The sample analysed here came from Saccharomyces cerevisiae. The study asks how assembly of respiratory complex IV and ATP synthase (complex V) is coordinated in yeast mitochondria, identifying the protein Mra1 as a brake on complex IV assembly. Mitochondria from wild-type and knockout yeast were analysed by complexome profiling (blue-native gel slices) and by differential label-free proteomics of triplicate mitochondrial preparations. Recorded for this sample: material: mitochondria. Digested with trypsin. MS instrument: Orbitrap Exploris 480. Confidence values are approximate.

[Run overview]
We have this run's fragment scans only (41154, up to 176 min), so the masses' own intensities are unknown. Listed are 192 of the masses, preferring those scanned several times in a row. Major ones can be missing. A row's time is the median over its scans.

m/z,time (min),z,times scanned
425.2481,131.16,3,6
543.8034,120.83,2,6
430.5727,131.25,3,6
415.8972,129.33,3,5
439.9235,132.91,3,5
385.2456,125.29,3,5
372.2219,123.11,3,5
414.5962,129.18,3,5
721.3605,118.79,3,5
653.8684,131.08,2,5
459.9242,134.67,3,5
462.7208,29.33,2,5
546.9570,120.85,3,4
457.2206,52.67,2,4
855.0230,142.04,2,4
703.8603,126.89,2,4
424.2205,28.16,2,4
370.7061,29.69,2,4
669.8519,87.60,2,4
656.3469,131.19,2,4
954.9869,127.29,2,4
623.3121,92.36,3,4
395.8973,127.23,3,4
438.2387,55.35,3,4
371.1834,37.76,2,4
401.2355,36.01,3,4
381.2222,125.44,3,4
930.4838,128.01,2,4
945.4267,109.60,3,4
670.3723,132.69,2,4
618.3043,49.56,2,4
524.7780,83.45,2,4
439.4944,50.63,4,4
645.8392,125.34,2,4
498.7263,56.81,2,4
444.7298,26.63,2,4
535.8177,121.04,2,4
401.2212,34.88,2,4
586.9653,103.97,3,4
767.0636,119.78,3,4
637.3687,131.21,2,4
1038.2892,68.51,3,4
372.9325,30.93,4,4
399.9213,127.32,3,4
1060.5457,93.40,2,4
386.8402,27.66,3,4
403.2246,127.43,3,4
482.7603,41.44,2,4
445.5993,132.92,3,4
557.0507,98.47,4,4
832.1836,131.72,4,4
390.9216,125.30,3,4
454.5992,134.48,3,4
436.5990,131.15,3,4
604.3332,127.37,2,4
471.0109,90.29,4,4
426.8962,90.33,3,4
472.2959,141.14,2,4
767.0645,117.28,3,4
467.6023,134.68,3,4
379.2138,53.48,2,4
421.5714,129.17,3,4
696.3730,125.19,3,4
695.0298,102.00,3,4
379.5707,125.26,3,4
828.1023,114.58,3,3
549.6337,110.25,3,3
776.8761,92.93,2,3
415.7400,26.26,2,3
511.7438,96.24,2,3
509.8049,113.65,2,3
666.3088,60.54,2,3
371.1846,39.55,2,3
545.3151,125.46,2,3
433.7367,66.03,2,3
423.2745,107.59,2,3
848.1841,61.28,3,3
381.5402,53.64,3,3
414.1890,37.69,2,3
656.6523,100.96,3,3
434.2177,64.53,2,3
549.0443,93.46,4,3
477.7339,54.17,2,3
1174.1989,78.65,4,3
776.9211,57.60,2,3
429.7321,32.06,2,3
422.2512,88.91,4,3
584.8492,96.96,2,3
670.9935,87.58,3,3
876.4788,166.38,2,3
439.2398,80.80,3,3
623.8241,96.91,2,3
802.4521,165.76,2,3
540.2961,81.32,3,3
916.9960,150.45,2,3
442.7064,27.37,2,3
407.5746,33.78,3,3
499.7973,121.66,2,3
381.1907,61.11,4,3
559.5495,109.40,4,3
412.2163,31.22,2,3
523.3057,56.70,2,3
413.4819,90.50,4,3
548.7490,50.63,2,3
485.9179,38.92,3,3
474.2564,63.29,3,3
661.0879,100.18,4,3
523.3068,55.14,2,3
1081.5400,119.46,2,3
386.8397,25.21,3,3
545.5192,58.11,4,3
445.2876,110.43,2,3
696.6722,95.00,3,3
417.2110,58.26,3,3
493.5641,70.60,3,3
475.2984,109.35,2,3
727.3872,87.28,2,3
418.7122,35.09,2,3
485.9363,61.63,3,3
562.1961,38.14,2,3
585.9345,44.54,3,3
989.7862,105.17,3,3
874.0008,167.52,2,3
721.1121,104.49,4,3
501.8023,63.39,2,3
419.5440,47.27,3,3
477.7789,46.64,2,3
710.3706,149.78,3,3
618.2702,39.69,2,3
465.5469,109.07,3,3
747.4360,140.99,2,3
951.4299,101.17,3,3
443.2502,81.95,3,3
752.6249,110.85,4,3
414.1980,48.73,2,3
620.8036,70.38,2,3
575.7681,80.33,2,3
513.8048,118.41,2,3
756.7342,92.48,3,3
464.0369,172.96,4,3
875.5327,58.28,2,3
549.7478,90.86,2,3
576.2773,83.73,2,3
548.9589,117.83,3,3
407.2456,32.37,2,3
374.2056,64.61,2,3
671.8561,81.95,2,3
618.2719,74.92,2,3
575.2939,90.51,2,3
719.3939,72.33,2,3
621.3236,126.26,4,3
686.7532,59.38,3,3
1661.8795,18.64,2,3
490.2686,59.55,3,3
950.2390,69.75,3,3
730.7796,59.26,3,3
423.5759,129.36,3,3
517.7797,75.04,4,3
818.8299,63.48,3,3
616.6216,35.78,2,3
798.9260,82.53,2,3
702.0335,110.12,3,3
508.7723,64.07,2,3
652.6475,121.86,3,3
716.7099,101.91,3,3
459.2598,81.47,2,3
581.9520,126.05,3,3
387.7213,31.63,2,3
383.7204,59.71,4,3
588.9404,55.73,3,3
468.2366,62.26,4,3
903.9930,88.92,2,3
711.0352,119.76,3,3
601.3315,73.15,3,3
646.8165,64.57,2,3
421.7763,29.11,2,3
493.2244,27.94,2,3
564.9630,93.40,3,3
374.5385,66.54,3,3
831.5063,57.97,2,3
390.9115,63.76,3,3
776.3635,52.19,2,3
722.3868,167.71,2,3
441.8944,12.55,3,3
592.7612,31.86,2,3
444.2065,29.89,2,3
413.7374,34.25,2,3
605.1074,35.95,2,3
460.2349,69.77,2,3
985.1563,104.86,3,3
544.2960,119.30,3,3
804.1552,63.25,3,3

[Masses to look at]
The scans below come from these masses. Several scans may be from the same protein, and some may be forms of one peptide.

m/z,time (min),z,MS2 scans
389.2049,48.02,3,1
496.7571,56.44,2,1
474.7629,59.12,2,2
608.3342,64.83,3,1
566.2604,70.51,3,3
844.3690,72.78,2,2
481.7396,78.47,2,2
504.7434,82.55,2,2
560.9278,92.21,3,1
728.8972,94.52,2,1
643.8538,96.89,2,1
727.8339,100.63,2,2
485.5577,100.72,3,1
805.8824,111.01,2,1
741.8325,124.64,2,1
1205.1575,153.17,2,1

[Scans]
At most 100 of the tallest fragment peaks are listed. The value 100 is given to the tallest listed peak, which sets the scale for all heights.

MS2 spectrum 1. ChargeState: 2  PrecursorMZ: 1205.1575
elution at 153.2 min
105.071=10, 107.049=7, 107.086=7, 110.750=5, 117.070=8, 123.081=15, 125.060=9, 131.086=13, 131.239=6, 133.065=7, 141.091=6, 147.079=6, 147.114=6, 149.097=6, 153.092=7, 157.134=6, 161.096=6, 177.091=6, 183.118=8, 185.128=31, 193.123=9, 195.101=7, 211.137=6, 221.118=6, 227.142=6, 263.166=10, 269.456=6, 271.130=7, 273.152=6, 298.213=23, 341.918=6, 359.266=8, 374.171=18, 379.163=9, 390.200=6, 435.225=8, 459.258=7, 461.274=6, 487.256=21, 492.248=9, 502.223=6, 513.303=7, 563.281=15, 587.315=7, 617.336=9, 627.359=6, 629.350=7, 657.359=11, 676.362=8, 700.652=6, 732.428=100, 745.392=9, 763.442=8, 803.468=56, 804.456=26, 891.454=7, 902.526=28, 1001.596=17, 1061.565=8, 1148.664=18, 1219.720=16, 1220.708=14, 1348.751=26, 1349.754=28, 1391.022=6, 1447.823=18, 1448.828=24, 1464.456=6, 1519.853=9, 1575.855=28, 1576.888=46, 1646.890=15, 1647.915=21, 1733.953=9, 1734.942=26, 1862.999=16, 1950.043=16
Top candidate: IAIYSGASAGAVEAFVVAPFELVK [99%]
Protein: Mitochondrial 2-oxodicarboxylate carrier 1 (ODC1, Q03028)
Fragment matches:
147.114: y1
359.266: y3
732.428: y6
803.468: y7
902.526: y8
1001.596: y9
1148.664: y10
1219.720: y11
1348.751: y12
1447.823: y13
1575.855: y15
1646.890: y16
1733.953: y17
185.128: b2
298.213: b3
461.274: b4
676.362: b7
891.454: b10
1061.565: b12
587.315: b6-18
745.392: b8-18
157.134: a2
374.171: PFE internal
379.163: YSGA internal
390.200: FEL internal
435.225: AIYS internal
487.256: PFEL internal
1349.754: y12 iso1
1448.828: y13 iso1

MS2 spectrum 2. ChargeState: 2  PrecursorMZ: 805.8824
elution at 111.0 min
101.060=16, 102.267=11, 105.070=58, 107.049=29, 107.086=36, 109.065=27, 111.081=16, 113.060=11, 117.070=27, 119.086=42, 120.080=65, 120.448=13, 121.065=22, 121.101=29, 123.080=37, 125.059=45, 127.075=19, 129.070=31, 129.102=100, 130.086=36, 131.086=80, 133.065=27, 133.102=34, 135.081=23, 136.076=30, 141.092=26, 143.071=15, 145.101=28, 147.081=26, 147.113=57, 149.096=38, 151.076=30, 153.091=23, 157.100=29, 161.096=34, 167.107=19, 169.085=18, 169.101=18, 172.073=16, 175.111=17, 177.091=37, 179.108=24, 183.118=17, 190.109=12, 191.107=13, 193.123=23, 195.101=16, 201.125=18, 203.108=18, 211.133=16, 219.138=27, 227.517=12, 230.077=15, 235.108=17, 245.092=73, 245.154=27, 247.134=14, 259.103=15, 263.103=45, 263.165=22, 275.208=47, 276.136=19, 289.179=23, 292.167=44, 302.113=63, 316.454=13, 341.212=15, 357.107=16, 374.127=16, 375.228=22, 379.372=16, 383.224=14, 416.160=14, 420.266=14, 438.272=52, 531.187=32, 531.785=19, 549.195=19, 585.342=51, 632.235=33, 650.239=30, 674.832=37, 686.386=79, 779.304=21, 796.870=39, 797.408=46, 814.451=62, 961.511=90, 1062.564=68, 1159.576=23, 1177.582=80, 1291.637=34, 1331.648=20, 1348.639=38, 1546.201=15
Top candidate: [+27.9949]-FSGNDTFQTFYKK [75%]; alternatively FS[+27.9949]GNDTFQTFYKK [10%]
The site of the modification is ambiguous.
Protein: Mitochondrial 2-oxodicarboxylate carrier 1 (ODC1, Q03028)
Fragment matches (top candidate):
147.113: y1
275.208: y2
438.272: y3
585.342: y4
686.386: y5
814.451: y6
961.511: y7
1062.564: y8
531.785: y8^2+
1177.582: y9
1291.637: y10
674.832: y11^2+
263.103: b2
549.195: b5
650.239: b6
129.102: y1-18
130.086: y1-17
1159.576: y9-18
245.092: b2-18
302.113: b3-18
416.160: b4-18
531.187: b5-18
632.235: b6-18
779.304: b7-18
235.108: a2
796.870: p-18^2+
172.073: GN internal
230.077: ND internal
259.103: SGN internal
276.136: FQ internal
292.167: YK internal
120.080: immonium F
136.076: immonium Y

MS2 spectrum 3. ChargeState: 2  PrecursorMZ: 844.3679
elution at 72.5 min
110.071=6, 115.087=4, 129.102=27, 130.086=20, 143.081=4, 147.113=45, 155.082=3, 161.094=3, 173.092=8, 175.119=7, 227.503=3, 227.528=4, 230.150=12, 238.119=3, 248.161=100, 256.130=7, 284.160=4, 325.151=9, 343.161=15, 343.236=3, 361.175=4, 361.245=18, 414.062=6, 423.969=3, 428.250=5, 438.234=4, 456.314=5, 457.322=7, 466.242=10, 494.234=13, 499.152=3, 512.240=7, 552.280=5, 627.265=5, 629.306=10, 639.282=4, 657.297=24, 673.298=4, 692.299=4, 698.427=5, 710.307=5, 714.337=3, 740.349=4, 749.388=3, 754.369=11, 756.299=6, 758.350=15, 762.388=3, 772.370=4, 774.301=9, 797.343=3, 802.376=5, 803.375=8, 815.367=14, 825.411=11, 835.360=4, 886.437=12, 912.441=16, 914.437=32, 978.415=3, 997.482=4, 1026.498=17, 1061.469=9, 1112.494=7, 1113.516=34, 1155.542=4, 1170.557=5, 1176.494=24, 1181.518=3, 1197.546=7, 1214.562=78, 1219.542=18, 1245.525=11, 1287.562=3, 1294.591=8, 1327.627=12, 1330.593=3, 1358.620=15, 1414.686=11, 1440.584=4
Top candidate: AAVDHYTGVM[+15.9949]DC[+47.9847]LTK [90%]
Protein: Mitochondrial 2-oxodicarboxylate carrier 1 (ODC1, Q03028)
Fragment matches:
147.113: y1
248.161: y2
361.245: y3
512.240: y4
627.265: y5
774.301: y6
143.081: b2
494.234: b5
657.297: b6
758.350: b7
815.367: b8
914.437: b9
1061.469: b10
1176.494: b11
1440.584: b13
129.102: y1-18
130.086: y1-17
230.150: y2-18
343.236: y3-18
710.307: y6-64
756.299: y6-18
639.282: b6-18
1112.494: b11-64
115.087: a2
466.242: a5
629.306: a6
886.437: a9
835.360: p-18^2+
414.062: M[+15.9949]DC[+47.9847] internal
110.071: immonium H

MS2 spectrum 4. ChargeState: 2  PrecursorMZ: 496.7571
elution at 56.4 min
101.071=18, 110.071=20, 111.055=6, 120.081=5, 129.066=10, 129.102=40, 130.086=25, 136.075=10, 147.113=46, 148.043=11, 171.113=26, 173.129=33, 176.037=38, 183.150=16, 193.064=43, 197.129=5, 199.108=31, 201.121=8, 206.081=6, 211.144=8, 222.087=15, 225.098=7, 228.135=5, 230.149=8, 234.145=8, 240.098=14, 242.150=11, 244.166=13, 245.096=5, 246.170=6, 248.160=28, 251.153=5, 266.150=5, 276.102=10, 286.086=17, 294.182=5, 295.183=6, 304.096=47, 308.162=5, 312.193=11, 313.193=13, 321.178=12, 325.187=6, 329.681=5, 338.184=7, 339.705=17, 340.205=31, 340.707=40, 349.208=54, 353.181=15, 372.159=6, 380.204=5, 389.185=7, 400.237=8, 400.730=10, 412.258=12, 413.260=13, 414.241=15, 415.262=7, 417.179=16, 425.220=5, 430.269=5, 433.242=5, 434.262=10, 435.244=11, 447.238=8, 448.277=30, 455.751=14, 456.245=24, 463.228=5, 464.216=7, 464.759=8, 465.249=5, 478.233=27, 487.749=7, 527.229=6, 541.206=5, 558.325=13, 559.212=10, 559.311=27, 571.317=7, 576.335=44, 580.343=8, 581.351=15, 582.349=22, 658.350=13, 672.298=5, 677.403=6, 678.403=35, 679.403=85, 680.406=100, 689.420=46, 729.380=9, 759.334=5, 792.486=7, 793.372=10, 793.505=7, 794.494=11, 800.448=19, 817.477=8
Top candidate: [+27.9949]-M[+15.9949]QLQVTTK [90%]
Protein: Mitochondrial 2-oxodicarboxylate carrier 1 (ODC1, Q03028)
Fragment matches:
147.113: y1
248.160: y2
349.208: y3
448.277: y4
576.335: y5
689.420: y6
817.477: y7
176.037: b1
304.096: b2
417.179: b3
129.102: y1-18
130.086: y1-17
230.149: y2-18
430.269: y4-18
558.325: y5-18
559.311: y5-17
800.448: y7-17
400.237: y7-18^2+
400.730: y7-17^2+
240.098: b2-64
286.086: b2-18
353.181: b3-64
527.229: b4-18
148.043: a1
276.102: a2
389.185: a3
464.759: p-64^2+
487.749: p-18^2+
101.071: immonium Q

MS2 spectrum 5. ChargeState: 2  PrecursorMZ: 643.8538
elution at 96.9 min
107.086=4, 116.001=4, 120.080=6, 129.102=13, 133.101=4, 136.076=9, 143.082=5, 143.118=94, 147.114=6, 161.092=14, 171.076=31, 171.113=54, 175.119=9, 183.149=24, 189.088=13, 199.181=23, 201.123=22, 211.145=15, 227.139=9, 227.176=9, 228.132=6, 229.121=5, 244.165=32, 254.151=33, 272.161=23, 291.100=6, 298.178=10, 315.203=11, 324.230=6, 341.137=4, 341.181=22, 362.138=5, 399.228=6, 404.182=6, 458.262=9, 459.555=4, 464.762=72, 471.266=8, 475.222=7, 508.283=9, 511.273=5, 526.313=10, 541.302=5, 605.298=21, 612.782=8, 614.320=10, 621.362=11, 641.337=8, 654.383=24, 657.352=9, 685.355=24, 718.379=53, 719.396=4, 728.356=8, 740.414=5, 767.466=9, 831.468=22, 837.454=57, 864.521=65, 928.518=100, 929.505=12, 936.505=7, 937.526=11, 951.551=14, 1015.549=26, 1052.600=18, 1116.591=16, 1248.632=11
Top candidate: GITSPILM[+15.9949]E[+14.0157]APK [90%]
Protein: Mitochondrial 2-oxodicarboxylate carrier 1 (ODC1, Q03028)
Fragment matches:
147.114: y1
244.165: y2
315.203: y3
458.262: y4
605.298: y5
718.379: y6
831.468: y7
928.518: y8
464.762: y8^2+
1015.549: y9
508.283: y9^2+
1116.591: y10
171.113: b2
272.161: b3
129.102: y1-18
227.139: y2-17
298.178: y3-17
541.302: y5-64
654.383: y6-64
767.466: y7-64
864.521: y8-64
951.551: y9-64
1052.600: y10-64
254.151: b3-18
341.181: b4-18
143.118: a2
161.092: TS-28 internal
171.076: TS-18 internal
183.149: PI-28 internal
189.088: TS internal
199.181: IL-28 internal
211.145: PI internal
227.176: IL internal
291.100: M[+15.9949]E[+14.0157] internal
324.230: PIL internal
362.138: M[+15.9949]E[+14.0157]A internal
404.182: LM[+15.9949]E[+14.0157] internal
471.266: PILM[+15.9949] internal
475.222: LM[+15.9949]E[+14.0157]A internal
614.320: PILM[+15.9949]E[+14.0157] internal
685.355: PILM[+15.9949]E[+14.0157]A internal

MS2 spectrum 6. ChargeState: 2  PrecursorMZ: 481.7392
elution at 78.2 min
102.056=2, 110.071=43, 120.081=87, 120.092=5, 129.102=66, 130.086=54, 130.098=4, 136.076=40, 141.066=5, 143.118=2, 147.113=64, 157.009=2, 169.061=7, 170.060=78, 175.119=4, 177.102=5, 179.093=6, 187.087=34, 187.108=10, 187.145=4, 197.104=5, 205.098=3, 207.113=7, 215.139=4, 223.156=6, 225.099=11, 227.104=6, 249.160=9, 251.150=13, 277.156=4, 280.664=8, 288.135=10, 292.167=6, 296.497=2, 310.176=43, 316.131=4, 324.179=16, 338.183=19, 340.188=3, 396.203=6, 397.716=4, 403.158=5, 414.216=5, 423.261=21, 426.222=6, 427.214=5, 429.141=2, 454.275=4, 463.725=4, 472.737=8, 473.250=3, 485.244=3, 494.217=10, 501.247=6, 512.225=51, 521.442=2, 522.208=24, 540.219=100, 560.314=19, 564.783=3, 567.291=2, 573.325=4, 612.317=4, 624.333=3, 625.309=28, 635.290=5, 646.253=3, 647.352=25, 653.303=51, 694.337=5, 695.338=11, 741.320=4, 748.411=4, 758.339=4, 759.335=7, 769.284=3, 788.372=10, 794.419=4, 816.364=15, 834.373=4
Top candidate: [-18.0106]-EGFSHLYK [90%]
Protein: Mitochondrial 2-oxodicarboxylate carrier 1 (ODC1, Q03028)
Fragment matches:
147.113: y1
310.176: y2
423.261: y3
560.314: y4
280.664: y4^2+
647.352: y5
324.179: y5^2+
794.419: y6
397.716: y6^2+
426.222: y7^2+
169.061: b2
316.131: b3
403.158: b4
540.219: b5
653.303: b6
816.364: b7
129.102: y1-18
130.086: y1-17
292.167: y2-18
522.208: b5-18
635.290: b6-18
141.066: a2
288.135: a3
512.225: a5
625.309: a6
788.372: a7
472.737: p-18^2+
177.102: GF-28 internal
197.104: SH-28 internal
205.098: GF internal
223.156: HL-28 internal
225.099: SH internal
249.160: LY-28 internal
251.150: HL internal
277.156: LY internal
338.183: SHL internal
414.216: HLY internal
501.247: SHLY internal
102.056: immonium E
110.071: immonium H
120.081: immonium F
136.076: immonium Y

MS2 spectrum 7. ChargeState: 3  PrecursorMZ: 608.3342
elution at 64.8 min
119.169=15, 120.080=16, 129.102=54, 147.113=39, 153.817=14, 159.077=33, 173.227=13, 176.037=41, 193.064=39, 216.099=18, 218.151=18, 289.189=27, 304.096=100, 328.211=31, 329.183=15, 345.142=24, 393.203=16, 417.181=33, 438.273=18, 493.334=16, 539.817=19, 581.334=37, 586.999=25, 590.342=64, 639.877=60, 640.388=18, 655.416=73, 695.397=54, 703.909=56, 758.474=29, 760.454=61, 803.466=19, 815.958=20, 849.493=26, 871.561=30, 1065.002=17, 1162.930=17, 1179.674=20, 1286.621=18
Relative to scan 4, this peptide measures about 830.48 Da heavier. Shared peaks include that scan's b1, b2, b3 and y1. Shifted by that mass: that scan's y3 to 1179.674 (y12 here).
Top candidate: [+27.9949]-M[+15.9949]QLQVTTKGHPAVVAAK [90%]
Protein: Mitochondrial 2-oxodicarboxylate carrier 1 (ODC1, Q03028)
Fragment matches:
147.113: y1
218.151: y2
289.189: y3
655.416: y7
328.211: y7^2+
849.493: y9
539.817: y11^2+
1179.674: y12
590.342: y12^2+
639.877: y13^2+
703.909: y14^2+
760.454: y15^2+
176.037: b1
304.096: b2
417.181: b3
129.102: y1-18
581.334: y12-18^2+
695.397: y14-17^2+
815.958: y16-17^2+
586.999: p-64^3+
329.183: QVT internal
438.273: PAVVA internal

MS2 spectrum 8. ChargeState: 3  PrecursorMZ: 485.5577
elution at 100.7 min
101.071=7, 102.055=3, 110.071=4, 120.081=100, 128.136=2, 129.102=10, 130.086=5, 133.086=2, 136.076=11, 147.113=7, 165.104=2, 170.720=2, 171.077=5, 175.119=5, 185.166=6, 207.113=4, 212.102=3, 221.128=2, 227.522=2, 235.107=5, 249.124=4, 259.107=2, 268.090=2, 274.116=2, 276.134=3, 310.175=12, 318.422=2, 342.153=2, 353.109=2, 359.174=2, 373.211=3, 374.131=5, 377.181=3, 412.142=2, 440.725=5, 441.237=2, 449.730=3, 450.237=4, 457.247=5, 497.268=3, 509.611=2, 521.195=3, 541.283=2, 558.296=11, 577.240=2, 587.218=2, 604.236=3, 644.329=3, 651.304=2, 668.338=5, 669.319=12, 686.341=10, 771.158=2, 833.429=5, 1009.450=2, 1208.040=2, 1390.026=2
Top candidate: FSGNDTFQTFYK [99%]
Protein: Mitochondrial 2-oxodicarboxylate carrier 1 (ODC1, Q03028)
Fragment matches:
147.113: y1
310.175: y2
457.247: y3
558.296: y4
686.341: y5
833.429: y6
235.107: b2
521.195: b5
129.102: y1-18
130.086: y1-17
668.338: y5-18
669.319: y5-17
274.116: b3-18
604.236: b6-18
207.113: a2
221.128: TF-28 internal
249.124: TF internal
276.134: FQ internal
359.174: TFQ-18 internal
374.131: SGND internal
377.181: TFQ internal
101.071: immonium Q
120.081: immonium F
136.076: immonium Y

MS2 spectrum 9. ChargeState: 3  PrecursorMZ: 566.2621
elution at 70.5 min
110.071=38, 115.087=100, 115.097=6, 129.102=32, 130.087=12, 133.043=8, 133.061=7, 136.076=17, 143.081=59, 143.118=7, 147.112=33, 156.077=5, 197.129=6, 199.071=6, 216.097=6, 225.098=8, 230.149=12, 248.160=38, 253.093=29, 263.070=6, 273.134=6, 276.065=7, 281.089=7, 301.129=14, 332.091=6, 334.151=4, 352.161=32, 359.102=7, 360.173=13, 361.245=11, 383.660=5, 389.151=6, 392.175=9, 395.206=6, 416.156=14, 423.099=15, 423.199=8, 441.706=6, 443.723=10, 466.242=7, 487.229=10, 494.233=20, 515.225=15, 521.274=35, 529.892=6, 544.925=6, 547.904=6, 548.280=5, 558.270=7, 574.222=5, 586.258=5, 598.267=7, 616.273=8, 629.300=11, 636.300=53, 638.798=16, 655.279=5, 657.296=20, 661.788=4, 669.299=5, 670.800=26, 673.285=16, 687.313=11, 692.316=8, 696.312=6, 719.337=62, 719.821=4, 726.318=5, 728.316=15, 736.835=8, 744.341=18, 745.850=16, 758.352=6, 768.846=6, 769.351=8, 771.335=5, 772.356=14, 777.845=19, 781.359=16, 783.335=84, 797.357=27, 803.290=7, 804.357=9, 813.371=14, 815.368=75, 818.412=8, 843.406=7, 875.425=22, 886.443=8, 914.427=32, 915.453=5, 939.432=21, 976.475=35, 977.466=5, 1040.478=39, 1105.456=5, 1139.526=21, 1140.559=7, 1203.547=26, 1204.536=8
Against scan 3, this peptide measures about 9.04 Da heavier. Recurring here: that scan's b5, b6, b7, b8, b9, y1, y2 and y3. Moved by the same mass: that scan's y4 to 521.274, y5 to 636.300, y6 to 783.335.
Top candidate: AAVDHYTGVM[+15.9949]DC[+57.0215]LTK [99%]
Protein: Mitochondrial 2-oxodicarboxylate carrier 1 (ODC1, Q03028)
Fragment matches:
147.112: y1
248.160: y2
361.245: y3
521.274: y4
636.300: y5
783.335: y6
392.175: y6^2+
441.706: y7^2+
939.432: y8
1040.478: y9
1203.547: y10
670.800: y11^2+
728.316: y12^2+
777.845: y13^2+
813.371: y14^2+
143.081: b2
494.233: b5
657.296: b6
758.352: b7
815.368: b8
914.427: b9
129.102: y1-18
130.087: y1-17
230.149: y2-18
719.337: y6-64
360.173: y6-64^2+
383.660: y6-17^2+
875.425: y8-64
976.475: y9-64
638.798: y11-64^2+
661.788: y11-18^2+
696.312: y12-64^2+
745.850: y13-64^2+
768.846: y13-18^2+
769.351: y13-17^2+
804.357: y14-18^2+
797.357: b8-18
115.087: a2
466.242: a5
629.300: a6
886.443: a9
544.925: p-64^3+
225.098: DH-28 internal
253.093: DH internal
263.070: M[+15.9949]D internal
273.134: HY-28 internal
276.065: DC[+57.0215] internal
301.129: HY internal
352.161: VDH internal
389.151: DC[+57.0215]L internal
416.156: DHY internal
423.099: M[+15.9949]DC[+57.0215] internal
423.199: AVDH internal
515.225: VDHY internal
110.071: immonium H
133.043: immonium C(cam)
136.076: immonium Y

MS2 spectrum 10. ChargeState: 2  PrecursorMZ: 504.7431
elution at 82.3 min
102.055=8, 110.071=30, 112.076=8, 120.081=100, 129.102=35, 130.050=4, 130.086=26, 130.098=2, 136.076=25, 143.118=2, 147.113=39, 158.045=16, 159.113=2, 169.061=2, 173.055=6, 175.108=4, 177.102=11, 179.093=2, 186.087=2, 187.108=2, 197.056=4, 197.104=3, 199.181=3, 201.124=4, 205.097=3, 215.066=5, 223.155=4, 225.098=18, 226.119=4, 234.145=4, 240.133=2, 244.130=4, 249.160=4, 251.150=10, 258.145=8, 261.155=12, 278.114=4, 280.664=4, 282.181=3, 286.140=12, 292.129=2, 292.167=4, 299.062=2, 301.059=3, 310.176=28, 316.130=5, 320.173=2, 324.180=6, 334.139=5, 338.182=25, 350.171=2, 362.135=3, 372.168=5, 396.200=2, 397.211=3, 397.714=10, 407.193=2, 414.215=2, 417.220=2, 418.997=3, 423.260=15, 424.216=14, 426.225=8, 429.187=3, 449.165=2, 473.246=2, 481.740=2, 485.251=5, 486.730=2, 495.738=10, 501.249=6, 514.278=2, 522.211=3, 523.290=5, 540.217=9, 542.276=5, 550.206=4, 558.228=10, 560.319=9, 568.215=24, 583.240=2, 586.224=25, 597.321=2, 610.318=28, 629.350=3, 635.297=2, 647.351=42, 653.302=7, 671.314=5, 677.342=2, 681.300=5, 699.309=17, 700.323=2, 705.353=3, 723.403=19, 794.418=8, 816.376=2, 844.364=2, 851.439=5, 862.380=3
Relative to scan 6, the neutral mass is about 46.01 Da heavier. Shared peaks include scan 6's y3, y4, y4^2+, y5, y5^2+, y6, y6^2+ and y7^2+. Shifted by that mass: that scan's b2 to 215.066, b3 to 362.135, b4 to 449.165, b5 to 586.224, b6 to 699.309.
Top candidate: [+27.9949]-EGFSHLYK [90%]
Protein: Mitochondrial 2-oxodicarboxylate carrier 1 (ODC1, Q03028)
Fragment matches:
147.113: y1
310.176: y2
423.260: y3
560.319: y4
280.664: y4^2+
647.351: y5
324.180: y5^2+
794.418: y6
397.714: y6^2+
851.439: y7
426.225: y7^2+
158.045: b1
215.066: b2
362.135: b3
449.165: b4
586.224: b5
699.309: b6
862.380: b7
129.102: y1-18
130.086: y1-17
292.167: y2-18
417.220: y7-18^2+
197.056: b2-18
568.215: b5-18
681.300: b6-18
844.364: b7-18
130.050: a1
334.139: a3
558.228: a5
671.314: a6
495.738: p-18^2+
177.102: GF-28 internal
197.104: SH-28 internal
205.097: GF internal
223.155: HL-28 internal
225.098: SH internal
251.150: HL internal
292.129: GFS internal
320.173: SHL-18 internal
338.182: SHL internal
372.168: FSH internal
414.215: HLY internal
429.187: GFSH internal
485.251: FSHL internal
501.249: SHLY internal
102.055: immonium E
110.071: immonium H
120.081: immonium F
136.076: immonium Y

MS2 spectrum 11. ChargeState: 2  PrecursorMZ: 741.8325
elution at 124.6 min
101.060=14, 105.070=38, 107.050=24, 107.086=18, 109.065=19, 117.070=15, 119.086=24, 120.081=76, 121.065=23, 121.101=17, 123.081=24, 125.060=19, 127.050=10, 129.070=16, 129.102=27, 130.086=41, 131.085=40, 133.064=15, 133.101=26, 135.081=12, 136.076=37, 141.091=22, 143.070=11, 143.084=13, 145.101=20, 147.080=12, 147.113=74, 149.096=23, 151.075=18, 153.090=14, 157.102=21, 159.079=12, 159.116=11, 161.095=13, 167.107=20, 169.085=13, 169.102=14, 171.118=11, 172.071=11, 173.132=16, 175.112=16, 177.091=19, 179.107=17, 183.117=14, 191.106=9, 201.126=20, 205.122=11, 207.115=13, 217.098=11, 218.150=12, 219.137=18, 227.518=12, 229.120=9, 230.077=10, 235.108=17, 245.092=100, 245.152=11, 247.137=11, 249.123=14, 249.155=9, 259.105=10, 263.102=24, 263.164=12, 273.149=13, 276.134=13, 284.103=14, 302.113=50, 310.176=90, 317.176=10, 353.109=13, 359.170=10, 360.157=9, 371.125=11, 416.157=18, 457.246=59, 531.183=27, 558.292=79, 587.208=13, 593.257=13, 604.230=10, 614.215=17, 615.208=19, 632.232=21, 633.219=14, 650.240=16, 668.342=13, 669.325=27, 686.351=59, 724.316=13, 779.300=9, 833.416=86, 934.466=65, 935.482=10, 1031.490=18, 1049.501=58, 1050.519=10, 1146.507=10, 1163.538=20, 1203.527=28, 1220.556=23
Relative to scan 8, the neutral mass is about 28.00 Da heavier. The peaks in common include that scan's y1, y2, y3, y4, y5 and y6. Moved by the same mass: scan 8's b2 to 263.102.
Top candidate: [+27.9949]-FSGNDTFQTFYK [70%]; alternatively FS[+27.9949]GNDTFQTFYK [15%]
The site of the modification is ambiguous.
Protein: Mitochondrial 2-oxodicarboxylate carrier 1 (ODC1, Q03028)
Fragment matches (top candidate):
147.113: y1
310.176: y2
457.246: y3
558.292: y4
686.351: y5
833.416: y6
934.466: y7
1049.501: y8
1163.538: y9
1220.556: y10
263.102: b2
650.240: b6
129.102: y1-18
130.086: y1-17
668.342: y5-18
669.325: y5-17
1031.490: y8-18
1146.507: y9-17
1203.527: y10-17
245.092: b2-18
302.113: b3-18
416.157: b4-18
531.183: b5-18
632.232: b6-18
633.219: b6-17
779.300: b7-18
235.108: a2
172.071: GN internal
230.077: ND internal
249.123: TF internal
259.105: SGN internal
276.134: FQ internal
120.081: immonium F
136.076: immonium Y

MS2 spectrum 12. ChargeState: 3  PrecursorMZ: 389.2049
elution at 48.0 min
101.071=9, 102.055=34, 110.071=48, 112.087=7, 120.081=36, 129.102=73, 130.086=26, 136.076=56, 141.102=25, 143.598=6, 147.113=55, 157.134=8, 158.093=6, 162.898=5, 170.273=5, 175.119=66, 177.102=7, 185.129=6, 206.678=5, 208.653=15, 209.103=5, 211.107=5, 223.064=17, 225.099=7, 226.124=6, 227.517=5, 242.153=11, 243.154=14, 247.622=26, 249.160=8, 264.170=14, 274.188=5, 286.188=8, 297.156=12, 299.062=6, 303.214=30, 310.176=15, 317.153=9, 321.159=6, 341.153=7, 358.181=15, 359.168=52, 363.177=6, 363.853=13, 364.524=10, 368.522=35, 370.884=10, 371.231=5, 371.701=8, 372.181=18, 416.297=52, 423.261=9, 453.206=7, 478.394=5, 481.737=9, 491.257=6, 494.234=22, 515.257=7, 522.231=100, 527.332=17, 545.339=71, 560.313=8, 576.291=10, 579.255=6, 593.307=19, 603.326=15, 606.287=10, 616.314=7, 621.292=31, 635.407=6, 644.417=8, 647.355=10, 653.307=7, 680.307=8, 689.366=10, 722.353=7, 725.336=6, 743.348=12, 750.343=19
Top candidate: K[+57.0215]EGFSHLYK [30%]; alternatively [+57.0215]-KEGFSHLYK [25%]; alternatively KE[+57.0215]GFSHLYK [20%]
The site of the modification is ambiguous.
Protein: Mitochondrial 2-oxodicarboxylate carrier 1 (ODC1, Q03028), if the peptide is right
Fragment matches (top candidate):
147.113: y1
310.176: y2
423.261: y3
560.313: y4
647.355: y5
372.181: b3
606.287: b5
743.348: b6
129.102: y1-18
130.086: y1-17
481.737: y8-18^2+
297.156: b2-18
725.336: b6-18
363.177: b6-18^2+
102.055: immonium E
110.071: immonium H
120.081: immonium F
136.076: immonium Y

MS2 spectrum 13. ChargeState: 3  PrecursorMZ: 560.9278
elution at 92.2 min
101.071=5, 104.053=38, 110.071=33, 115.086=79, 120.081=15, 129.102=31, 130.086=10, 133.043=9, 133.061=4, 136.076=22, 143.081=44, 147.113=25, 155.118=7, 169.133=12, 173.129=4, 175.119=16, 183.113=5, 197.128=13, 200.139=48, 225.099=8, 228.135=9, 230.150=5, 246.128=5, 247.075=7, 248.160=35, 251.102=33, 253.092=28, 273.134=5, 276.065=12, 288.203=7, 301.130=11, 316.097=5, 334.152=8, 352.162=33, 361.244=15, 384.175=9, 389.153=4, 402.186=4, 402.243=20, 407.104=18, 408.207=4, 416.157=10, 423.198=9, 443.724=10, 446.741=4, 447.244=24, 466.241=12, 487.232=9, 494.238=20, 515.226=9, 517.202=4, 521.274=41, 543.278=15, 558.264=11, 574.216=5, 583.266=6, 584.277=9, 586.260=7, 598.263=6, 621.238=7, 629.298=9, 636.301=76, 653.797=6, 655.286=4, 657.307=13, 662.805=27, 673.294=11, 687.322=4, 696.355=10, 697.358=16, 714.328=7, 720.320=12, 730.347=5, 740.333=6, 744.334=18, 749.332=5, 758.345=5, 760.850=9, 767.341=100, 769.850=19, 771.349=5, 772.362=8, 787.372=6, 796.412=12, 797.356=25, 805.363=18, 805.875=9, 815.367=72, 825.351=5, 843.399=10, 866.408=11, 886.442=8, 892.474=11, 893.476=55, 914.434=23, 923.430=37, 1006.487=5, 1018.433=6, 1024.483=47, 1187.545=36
Relative to scan 9, this peptide measures about 16.00 Da lighter. The peaks in common include that scan's b7, b8, b9, y1, y2, y3, y4 and y5. Moved by the same mass, divided by the ion's charge: that scan's y6 to 767.341, y6^2+ to 384.175, y8 to 923.430, y9 to 1024.483, y10 to 1187.545.
Top candidate: AAVDHYTGVMDC[+57.0215]LTK [99%]
Protein: Mitochondrial 2-oxodicarboxylate carrier 1 (ODC1, Q03028)
Fragment matches:
147.113: y1
248.160: y2
361.244: y3
521.274: y4
636.301: y5
767.341: y6
384.175: y6^2+
866.408: y7
923.430: y8
1024.483: y9
1187.545: y10
662.805: y11^2+
720.320: y12^2+
769.850: y13^2+
805.363: y14^2+
143.081: b2
494.238: b5
758.345: b7
815.367: b8
914.434: b9
129.102: y1-18
130.086: y1-17
230.150: y2-18
749.332: y6-18
653.797: y11-18^2+
760.850: y13-18^2+
740.333: b7-18
797.356: b8-18
115.086: a2
466.241: a5
730.347: a7
787.372: a8
886.442: a9
225.099: DH-28 internal
247.075: MD internal
253.092: DH internal
273.134: HY-28 internal
276.065: DC[+57.0215] internal
301.130: HY internal
352.162: VDH internal
407.104: MDC[+57.0215] internal
416.157: DHY internal
423.198: AVDH internal
515.226: VDHY internal
517.202: DHYT internal
104.053: immonium M
110.071: immonium H
133.043: immonium C(cam)
136.076: immonium Y

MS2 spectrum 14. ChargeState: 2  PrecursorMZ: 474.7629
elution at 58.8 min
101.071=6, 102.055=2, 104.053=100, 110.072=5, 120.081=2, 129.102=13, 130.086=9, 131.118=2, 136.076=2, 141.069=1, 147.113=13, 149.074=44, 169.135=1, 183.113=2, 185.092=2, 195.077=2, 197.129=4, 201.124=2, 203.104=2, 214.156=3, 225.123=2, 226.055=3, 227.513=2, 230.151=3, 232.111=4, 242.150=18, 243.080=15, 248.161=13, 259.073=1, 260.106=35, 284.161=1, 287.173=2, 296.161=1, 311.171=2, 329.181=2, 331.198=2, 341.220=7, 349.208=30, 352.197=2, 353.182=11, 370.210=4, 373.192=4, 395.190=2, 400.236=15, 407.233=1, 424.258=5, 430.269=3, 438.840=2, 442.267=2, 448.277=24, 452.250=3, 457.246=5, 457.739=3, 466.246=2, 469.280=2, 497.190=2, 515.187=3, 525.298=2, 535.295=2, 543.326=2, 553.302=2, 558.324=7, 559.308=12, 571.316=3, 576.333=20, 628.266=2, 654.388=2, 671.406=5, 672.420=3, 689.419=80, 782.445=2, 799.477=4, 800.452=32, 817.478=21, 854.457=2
Against scan 4, the neutral mass is about 43.99 Da lighter. Shared peaks include that scan's y1, y2, y3, y4, y5, y6 and y7. Moved by the same mass: that scan's b2 to 260.106, b3 to 373.192.
Top candidate: MQLQVTTK [99%]
Protein: Mitochondrial 2-oxodicarboxylate carrier 1 (ODC1, Q03028)
Fragment matches:
147.113: y1
248.161: y2
349.208: y3
448.277: y4
576.333: y5
689.419: y6
817.478: y7
260.106: b2
373.192: b3
129.102: y1-18
130.086: y1-17
230.151: y2-18
331.198: y3-18
430.269: y4-18
558.324: y5-18
559.308: y5-17
671.406: y6-18
800.452: y7-17
400.236: y7-18^2+
243.080: b2-17
232.111: a2
466.246: p-17^2+
183.113: VT-18 internal
185.092: TT-18 internal
201.124: VT internal
203.104: TT internal
214.156: QL-28 internal
242.150: QL internal
311.171: QVT-18 internal
329.181: QVT internal
341.220: LQV internal
370.210: QLQ internal
442.267: LQVT internal
469.280: QLQV internal
101.071: immonium Q
104.053: immonium M

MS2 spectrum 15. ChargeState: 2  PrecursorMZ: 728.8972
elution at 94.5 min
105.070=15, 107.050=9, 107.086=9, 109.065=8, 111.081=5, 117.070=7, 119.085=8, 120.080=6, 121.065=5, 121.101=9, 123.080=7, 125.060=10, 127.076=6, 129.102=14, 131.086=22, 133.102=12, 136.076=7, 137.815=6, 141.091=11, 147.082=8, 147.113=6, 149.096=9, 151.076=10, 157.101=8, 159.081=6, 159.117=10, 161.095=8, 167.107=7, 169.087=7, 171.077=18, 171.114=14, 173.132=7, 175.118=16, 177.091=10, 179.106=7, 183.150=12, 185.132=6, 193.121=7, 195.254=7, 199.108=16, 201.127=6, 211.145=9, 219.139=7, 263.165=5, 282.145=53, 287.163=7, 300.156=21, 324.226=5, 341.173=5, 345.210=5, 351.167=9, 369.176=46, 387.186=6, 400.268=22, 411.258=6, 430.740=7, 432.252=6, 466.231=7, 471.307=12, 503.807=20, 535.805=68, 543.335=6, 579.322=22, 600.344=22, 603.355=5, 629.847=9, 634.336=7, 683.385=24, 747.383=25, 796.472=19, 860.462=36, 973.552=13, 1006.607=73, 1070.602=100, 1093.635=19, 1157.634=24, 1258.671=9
Top candidate: [+27.9949]-GITSPILM[+15.9949]EAPKR [90%]
Protein: Mitochondrial 2-oxodicarboxylate carrier 1 (ODC1, Q03028)
Fragment matches:
175.118: y1
400.268: y3
471.307: y4
600.344: y5
747.383: y6
860.462: y7
430.740: y7^2+
973.552: y8
1070.602: y9
535.805: y9^2+
1157.634: y10
579.322: y10^2+
1258.671: y11
629.847: y11^2+
199.108: b2
300.156: b3
387.186: b4
683.385: y6-64
796.472: y7-64
1006.607: y9-64
503.807: y9-64^2+
1093.635: y10-64
282.145: b3-18
369.176: b4-18
466.231: b5-18
171.114: a2
183.150: PI-28 internal
211.145: PI internal
324.226: PIL internal
411.258: SPIL internal

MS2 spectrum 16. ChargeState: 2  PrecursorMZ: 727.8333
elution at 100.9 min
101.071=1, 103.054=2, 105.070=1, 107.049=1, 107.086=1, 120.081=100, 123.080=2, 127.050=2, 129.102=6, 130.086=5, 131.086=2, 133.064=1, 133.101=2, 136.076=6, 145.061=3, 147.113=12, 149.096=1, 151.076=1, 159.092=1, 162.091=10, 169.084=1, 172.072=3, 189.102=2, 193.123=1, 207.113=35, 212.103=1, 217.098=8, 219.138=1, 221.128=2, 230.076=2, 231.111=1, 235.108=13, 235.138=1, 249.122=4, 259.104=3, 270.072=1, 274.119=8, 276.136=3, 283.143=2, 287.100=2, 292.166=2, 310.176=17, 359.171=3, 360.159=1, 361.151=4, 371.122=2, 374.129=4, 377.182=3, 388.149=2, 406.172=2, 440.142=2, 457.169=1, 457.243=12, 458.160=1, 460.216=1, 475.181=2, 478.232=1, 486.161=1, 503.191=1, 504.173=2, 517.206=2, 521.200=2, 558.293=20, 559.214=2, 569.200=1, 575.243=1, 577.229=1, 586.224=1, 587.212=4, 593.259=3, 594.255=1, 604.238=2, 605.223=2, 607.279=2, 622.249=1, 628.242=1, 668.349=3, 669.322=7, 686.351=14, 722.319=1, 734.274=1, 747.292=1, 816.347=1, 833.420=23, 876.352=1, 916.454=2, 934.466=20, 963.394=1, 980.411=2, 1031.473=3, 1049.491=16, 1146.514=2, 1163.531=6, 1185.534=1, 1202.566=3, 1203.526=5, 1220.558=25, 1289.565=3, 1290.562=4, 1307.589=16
Same neutral mass as scan 8, at another charge and at about the same time. The peaks in common include that scan's b2, b5, y1, y2, y3, y4, y5 and y6.
Top candidate: FSGNDTFQTFYK [99%]
Protein: Mitochondrial 2-oxodicarboxylate carrier 1 (ODC1, Q03028)
Fragment matches:
147.113: y1
310.176: y2
457.243: y3
558.293: y4
686.351: y5
833.420: y6
934.466: y7
1049.491: y8
1163.531: y9
1220.558: y10
1307.589: y11
235.108: b2
406.172: b4
521.200: b5
622.249: b6
129.102: y1-18
130.086: y1-17
292.166: y2-18
669.322: y5-17
916.454: y7-18
1146.514: y9-17
1203.526: y10-17
217.098: b2-18
274.119: b3-18
503.191: b5-18
504.173: b5-17
604.238: b6-18
605.223: b6-17
980.411: b9-18
207.113: a2
594.255: a6
127.050: SG-18 internal
145.061: SG internal
172.072: GN internal
221.128: TF-28 internal
230.076: ND internal
231.111: TF-18 internal
249.122: TF internal
259.104: SGN internal
276.136: FQ internal
287.100: GND internal
359.171: TFQ-18 internal
374.129: SGND internal
377.182: TFQ internal
388.149: GNDT internal
478.232: TFQT internal
101.071: immonium Q
120.081: immonium F
136.076: immonium Y

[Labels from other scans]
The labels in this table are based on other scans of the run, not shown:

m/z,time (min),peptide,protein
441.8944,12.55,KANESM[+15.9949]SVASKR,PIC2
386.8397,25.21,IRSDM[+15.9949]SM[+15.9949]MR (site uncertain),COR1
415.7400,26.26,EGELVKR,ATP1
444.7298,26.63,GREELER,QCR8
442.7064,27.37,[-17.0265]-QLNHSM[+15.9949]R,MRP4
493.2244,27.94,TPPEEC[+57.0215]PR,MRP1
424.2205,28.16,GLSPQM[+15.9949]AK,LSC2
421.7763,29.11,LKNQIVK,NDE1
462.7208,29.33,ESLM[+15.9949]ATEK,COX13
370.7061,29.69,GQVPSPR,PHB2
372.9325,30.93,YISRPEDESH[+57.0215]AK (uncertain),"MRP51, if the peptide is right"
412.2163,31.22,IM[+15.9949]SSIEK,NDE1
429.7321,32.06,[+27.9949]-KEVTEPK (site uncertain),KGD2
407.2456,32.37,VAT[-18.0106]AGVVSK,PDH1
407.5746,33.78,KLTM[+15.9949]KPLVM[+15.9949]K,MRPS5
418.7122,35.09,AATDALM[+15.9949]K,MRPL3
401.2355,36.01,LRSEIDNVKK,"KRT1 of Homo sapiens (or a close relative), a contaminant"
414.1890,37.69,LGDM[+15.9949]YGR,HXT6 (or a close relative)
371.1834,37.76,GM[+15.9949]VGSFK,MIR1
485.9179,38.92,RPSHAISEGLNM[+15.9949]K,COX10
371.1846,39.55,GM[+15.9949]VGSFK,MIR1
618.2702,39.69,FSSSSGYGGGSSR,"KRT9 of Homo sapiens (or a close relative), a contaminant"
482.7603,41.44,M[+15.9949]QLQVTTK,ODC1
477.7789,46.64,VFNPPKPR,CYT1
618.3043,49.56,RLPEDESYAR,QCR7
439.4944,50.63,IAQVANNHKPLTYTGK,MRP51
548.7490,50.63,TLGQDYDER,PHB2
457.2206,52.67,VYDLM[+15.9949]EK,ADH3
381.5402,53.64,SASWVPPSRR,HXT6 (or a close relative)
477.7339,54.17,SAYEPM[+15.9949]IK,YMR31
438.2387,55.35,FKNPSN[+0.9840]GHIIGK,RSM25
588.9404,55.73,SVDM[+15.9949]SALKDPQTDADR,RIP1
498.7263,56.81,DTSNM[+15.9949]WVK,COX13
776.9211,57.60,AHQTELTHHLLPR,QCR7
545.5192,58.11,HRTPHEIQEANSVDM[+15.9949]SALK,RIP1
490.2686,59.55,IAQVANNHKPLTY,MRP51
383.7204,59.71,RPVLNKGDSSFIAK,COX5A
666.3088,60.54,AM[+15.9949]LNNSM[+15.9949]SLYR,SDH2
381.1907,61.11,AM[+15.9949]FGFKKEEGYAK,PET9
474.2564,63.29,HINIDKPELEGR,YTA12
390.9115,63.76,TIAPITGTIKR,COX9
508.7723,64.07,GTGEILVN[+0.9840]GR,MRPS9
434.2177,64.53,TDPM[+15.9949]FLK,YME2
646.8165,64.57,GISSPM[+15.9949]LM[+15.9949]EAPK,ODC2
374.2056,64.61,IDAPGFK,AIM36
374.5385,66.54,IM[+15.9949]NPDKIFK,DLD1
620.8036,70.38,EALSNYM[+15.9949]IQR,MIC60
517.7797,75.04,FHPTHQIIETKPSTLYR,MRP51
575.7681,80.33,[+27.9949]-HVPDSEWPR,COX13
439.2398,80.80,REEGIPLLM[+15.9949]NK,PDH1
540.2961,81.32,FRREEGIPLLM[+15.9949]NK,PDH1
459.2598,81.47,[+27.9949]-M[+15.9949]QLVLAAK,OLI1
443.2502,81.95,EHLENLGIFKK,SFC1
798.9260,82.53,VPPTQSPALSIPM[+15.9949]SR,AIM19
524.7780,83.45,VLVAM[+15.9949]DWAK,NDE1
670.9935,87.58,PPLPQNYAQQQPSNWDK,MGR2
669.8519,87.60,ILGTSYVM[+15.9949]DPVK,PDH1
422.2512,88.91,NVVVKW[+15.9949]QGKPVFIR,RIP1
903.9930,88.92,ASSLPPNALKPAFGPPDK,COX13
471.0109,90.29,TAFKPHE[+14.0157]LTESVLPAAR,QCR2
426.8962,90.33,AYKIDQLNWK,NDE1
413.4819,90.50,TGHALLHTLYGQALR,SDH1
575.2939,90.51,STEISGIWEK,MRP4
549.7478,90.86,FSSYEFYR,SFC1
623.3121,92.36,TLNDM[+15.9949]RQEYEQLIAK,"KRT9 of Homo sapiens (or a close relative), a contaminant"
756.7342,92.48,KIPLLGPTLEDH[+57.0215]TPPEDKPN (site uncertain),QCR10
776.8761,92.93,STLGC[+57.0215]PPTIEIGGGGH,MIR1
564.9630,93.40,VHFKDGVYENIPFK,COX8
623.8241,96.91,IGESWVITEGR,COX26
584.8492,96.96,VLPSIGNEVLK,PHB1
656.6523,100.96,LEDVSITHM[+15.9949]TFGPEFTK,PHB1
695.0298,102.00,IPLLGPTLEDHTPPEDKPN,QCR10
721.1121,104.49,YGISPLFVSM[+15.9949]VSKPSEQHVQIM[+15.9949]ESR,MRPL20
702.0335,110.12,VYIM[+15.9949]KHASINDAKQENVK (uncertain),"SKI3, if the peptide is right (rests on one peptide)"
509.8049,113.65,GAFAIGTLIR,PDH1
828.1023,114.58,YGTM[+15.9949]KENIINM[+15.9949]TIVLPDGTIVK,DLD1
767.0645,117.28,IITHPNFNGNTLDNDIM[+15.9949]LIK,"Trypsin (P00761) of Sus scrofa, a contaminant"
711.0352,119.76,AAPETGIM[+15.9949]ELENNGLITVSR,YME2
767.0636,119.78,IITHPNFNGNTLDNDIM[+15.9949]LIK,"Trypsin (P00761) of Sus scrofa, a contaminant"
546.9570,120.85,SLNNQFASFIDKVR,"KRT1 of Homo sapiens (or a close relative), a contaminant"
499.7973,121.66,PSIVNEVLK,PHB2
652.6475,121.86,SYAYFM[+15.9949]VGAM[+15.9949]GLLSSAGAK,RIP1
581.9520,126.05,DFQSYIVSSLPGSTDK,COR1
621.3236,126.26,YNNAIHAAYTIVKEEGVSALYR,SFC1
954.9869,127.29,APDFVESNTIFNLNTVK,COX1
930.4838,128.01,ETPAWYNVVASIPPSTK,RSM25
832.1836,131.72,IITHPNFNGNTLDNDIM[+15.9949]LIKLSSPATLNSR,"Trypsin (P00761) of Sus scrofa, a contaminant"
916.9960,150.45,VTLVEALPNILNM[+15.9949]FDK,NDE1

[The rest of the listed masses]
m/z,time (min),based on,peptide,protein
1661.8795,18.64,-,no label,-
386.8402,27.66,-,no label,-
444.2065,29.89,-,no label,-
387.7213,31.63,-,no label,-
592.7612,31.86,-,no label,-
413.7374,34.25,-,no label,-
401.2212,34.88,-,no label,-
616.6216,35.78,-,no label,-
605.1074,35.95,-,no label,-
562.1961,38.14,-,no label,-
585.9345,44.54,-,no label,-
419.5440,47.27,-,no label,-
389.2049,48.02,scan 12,K[+57.0215]EGFSHLYK (only a guess),"ODC1, if the peptide is right"
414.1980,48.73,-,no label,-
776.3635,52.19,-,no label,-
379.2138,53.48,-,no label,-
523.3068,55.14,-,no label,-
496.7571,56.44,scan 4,[+27.9949]-M[+15.9949]QLQVTTK,ODC1
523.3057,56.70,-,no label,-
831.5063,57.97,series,"likely a PEG-type polymer or detergent, in a series 44.026 Da apart in neutral mass",-
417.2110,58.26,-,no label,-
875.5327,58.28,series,"likely a PEG-type polymer or detergent, in a series 44.026 Da apart in neutral mass",-
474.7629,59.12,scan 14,MQLQVTTK,ODC1
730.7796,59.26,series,"likely a PEG-type polymer or detergent, in a series 44.026 Da apart in neutral mass",-
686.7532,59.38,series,"likely a PEG-type polymer or detergent, in a series 44.026 Da apart in neutral mass",-
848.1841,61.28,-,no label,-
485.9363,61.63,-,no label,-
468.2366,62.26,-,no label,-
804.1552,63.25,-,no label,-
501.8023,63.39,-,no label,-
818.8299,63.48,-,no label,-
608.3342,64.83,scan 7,[+27.9949]-M[+15.9949]QLQVTTKGHPAVVAAK,ODC1
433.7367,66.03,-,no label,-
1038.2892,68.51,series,"likely a PEG-type polymer or detergent, in a series 44.026 Da apart in neutral mass",-
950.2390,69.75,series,"likely a PEG-type polymer or detergent, in a series 44.026 Da apart in neutral mass",-
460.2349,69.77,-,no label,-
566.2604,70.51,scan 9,AAVDHYTGVM[+15.9949]DC[+57.0215]LTK,ODC1
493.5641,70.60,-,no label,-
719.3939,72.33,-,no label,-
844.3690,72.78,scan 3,AAVDHYTGVM[+15.9949]DC[+47.9847]LTK,ODC1
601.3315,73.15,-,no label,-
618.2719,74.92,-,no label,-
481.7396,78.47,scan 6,[-18.0106]-EGFSHLYK,ODC1
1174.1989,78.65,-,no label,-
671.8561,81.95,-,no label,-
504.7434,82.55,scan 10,[+27.9949]-EGFSHLYK,ODC1
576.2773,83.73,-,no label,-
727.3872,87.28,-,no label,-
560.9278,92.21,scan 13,AAVDHYTGVMDC[+57.0215]LTK,ODC1
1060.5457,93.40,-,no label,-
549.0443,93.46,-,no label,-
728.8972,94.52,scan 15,[+27.9949]-GITSPILM[+15.9949]EAPKR,ODC1
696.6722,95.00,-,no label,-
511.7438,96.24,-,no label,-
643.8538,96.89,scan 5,GITSPILM[+15.9949]E[+14.0157]APK,ODC1
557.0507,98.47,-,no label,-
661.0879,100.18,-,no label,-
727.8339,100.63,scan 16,FSGNDTFQTFYK,ODC1
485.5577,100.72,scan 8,FSGNDTFQTFYK,ODC1
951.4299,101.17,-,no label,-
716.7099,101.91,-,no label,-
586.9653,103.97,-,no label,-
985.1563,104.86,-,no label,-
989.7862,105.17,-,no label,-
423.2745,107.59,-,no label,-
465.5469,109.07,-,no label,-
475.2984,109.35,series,"likely a PEG-type polymer or detergent, in a series 44.026 Da apart in neutral mass",-
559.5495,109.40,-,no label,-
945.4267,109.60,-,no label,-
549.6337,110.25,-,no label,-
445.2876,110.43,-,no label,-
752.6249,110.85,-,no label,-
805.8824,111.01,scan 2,[+27.9949]-FSGNDTFQTFYKK (site uncertain),ODC1
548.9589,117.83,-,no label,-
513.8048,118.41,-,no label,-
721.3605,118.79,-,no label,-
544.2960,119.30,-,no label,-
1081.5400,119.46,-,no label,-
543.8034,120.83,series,"likely a PEG-type polymer or detergent, in a series 44.026 Da apart in neutral mass",-
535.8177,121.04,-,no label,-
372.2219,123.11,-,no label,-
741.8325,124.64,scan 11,[+27.9949]-FSGNDTFQTFYK (site uncertain),ODC1
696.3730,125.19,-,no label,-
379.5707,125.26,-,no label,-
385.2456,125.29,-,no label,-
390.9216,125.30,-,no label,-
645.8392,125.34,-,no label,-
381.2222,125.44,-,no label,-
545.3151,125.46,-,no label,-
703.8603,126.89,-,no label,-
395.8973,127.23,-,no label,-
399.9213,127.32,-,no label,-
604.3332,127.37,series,"likely a PEG-type polymer or detergent, in a series 44.026 Da apart in neutral mass",-
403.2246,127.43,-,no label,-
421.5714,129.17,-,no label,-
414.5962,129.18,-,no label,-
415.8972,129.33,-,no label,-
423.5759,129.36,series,"likely a PEG-type polymer or detergent, in a series 44.026 Da apart in neutral mass",-
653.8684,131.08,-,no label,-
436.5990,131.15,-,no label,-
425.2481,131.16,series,"likely a PEG-type polymer or detergent, in a series 44.026 Da apart in neutral mass",-
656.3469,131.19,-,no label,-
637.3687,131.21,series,"likely a PEG-type polymer or detergent, in a series 44.026 Da apart in neutral mass",-
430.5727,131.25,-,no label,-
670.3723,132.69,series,"likely a PEG-type polymer or detergent, in a series 44.026 Da apart in neutral mass",-
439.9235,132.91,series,"likely a PEG-type polymer or detergent, in a series 44.026 Da apart in neutral mass",-
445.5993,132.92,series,"likely a PEG-type polymer or detergent, in a series 44.026 Da apart in neutral mass",-
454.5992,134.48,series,"likely a PEG-type polymer or detergent, in a series 44.026 Da apart in neutral mass",-
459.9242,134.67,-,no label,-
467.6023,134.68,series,"likely a PEG-type polymer or detergent, in a series 44.026 Da apart in neutral mass",-
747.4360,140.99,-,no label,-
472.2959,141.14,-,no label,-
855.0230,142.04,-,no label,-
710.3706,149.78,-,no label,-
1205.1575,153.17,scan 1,IAIYSGASAGAVEAFVVAPFELVK,ODC1
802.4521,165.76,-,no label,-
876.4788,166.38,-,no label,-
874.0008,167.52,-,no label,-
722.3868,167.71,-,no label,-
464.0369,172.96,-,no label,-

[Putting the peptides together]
- Scans 1, 2, 3, 4, 5, 6, 7, 8, 9, 10, 11, 13, 14, 15 and 16: 9 peptides of Mitochondrial 2-oxodicarboxylate carrier 1 (ODC1, Q03028). These scans cover residues 39-70, 75-95, 99-111 and 124-147 of its 310 residues. Scan 12 may belong here too.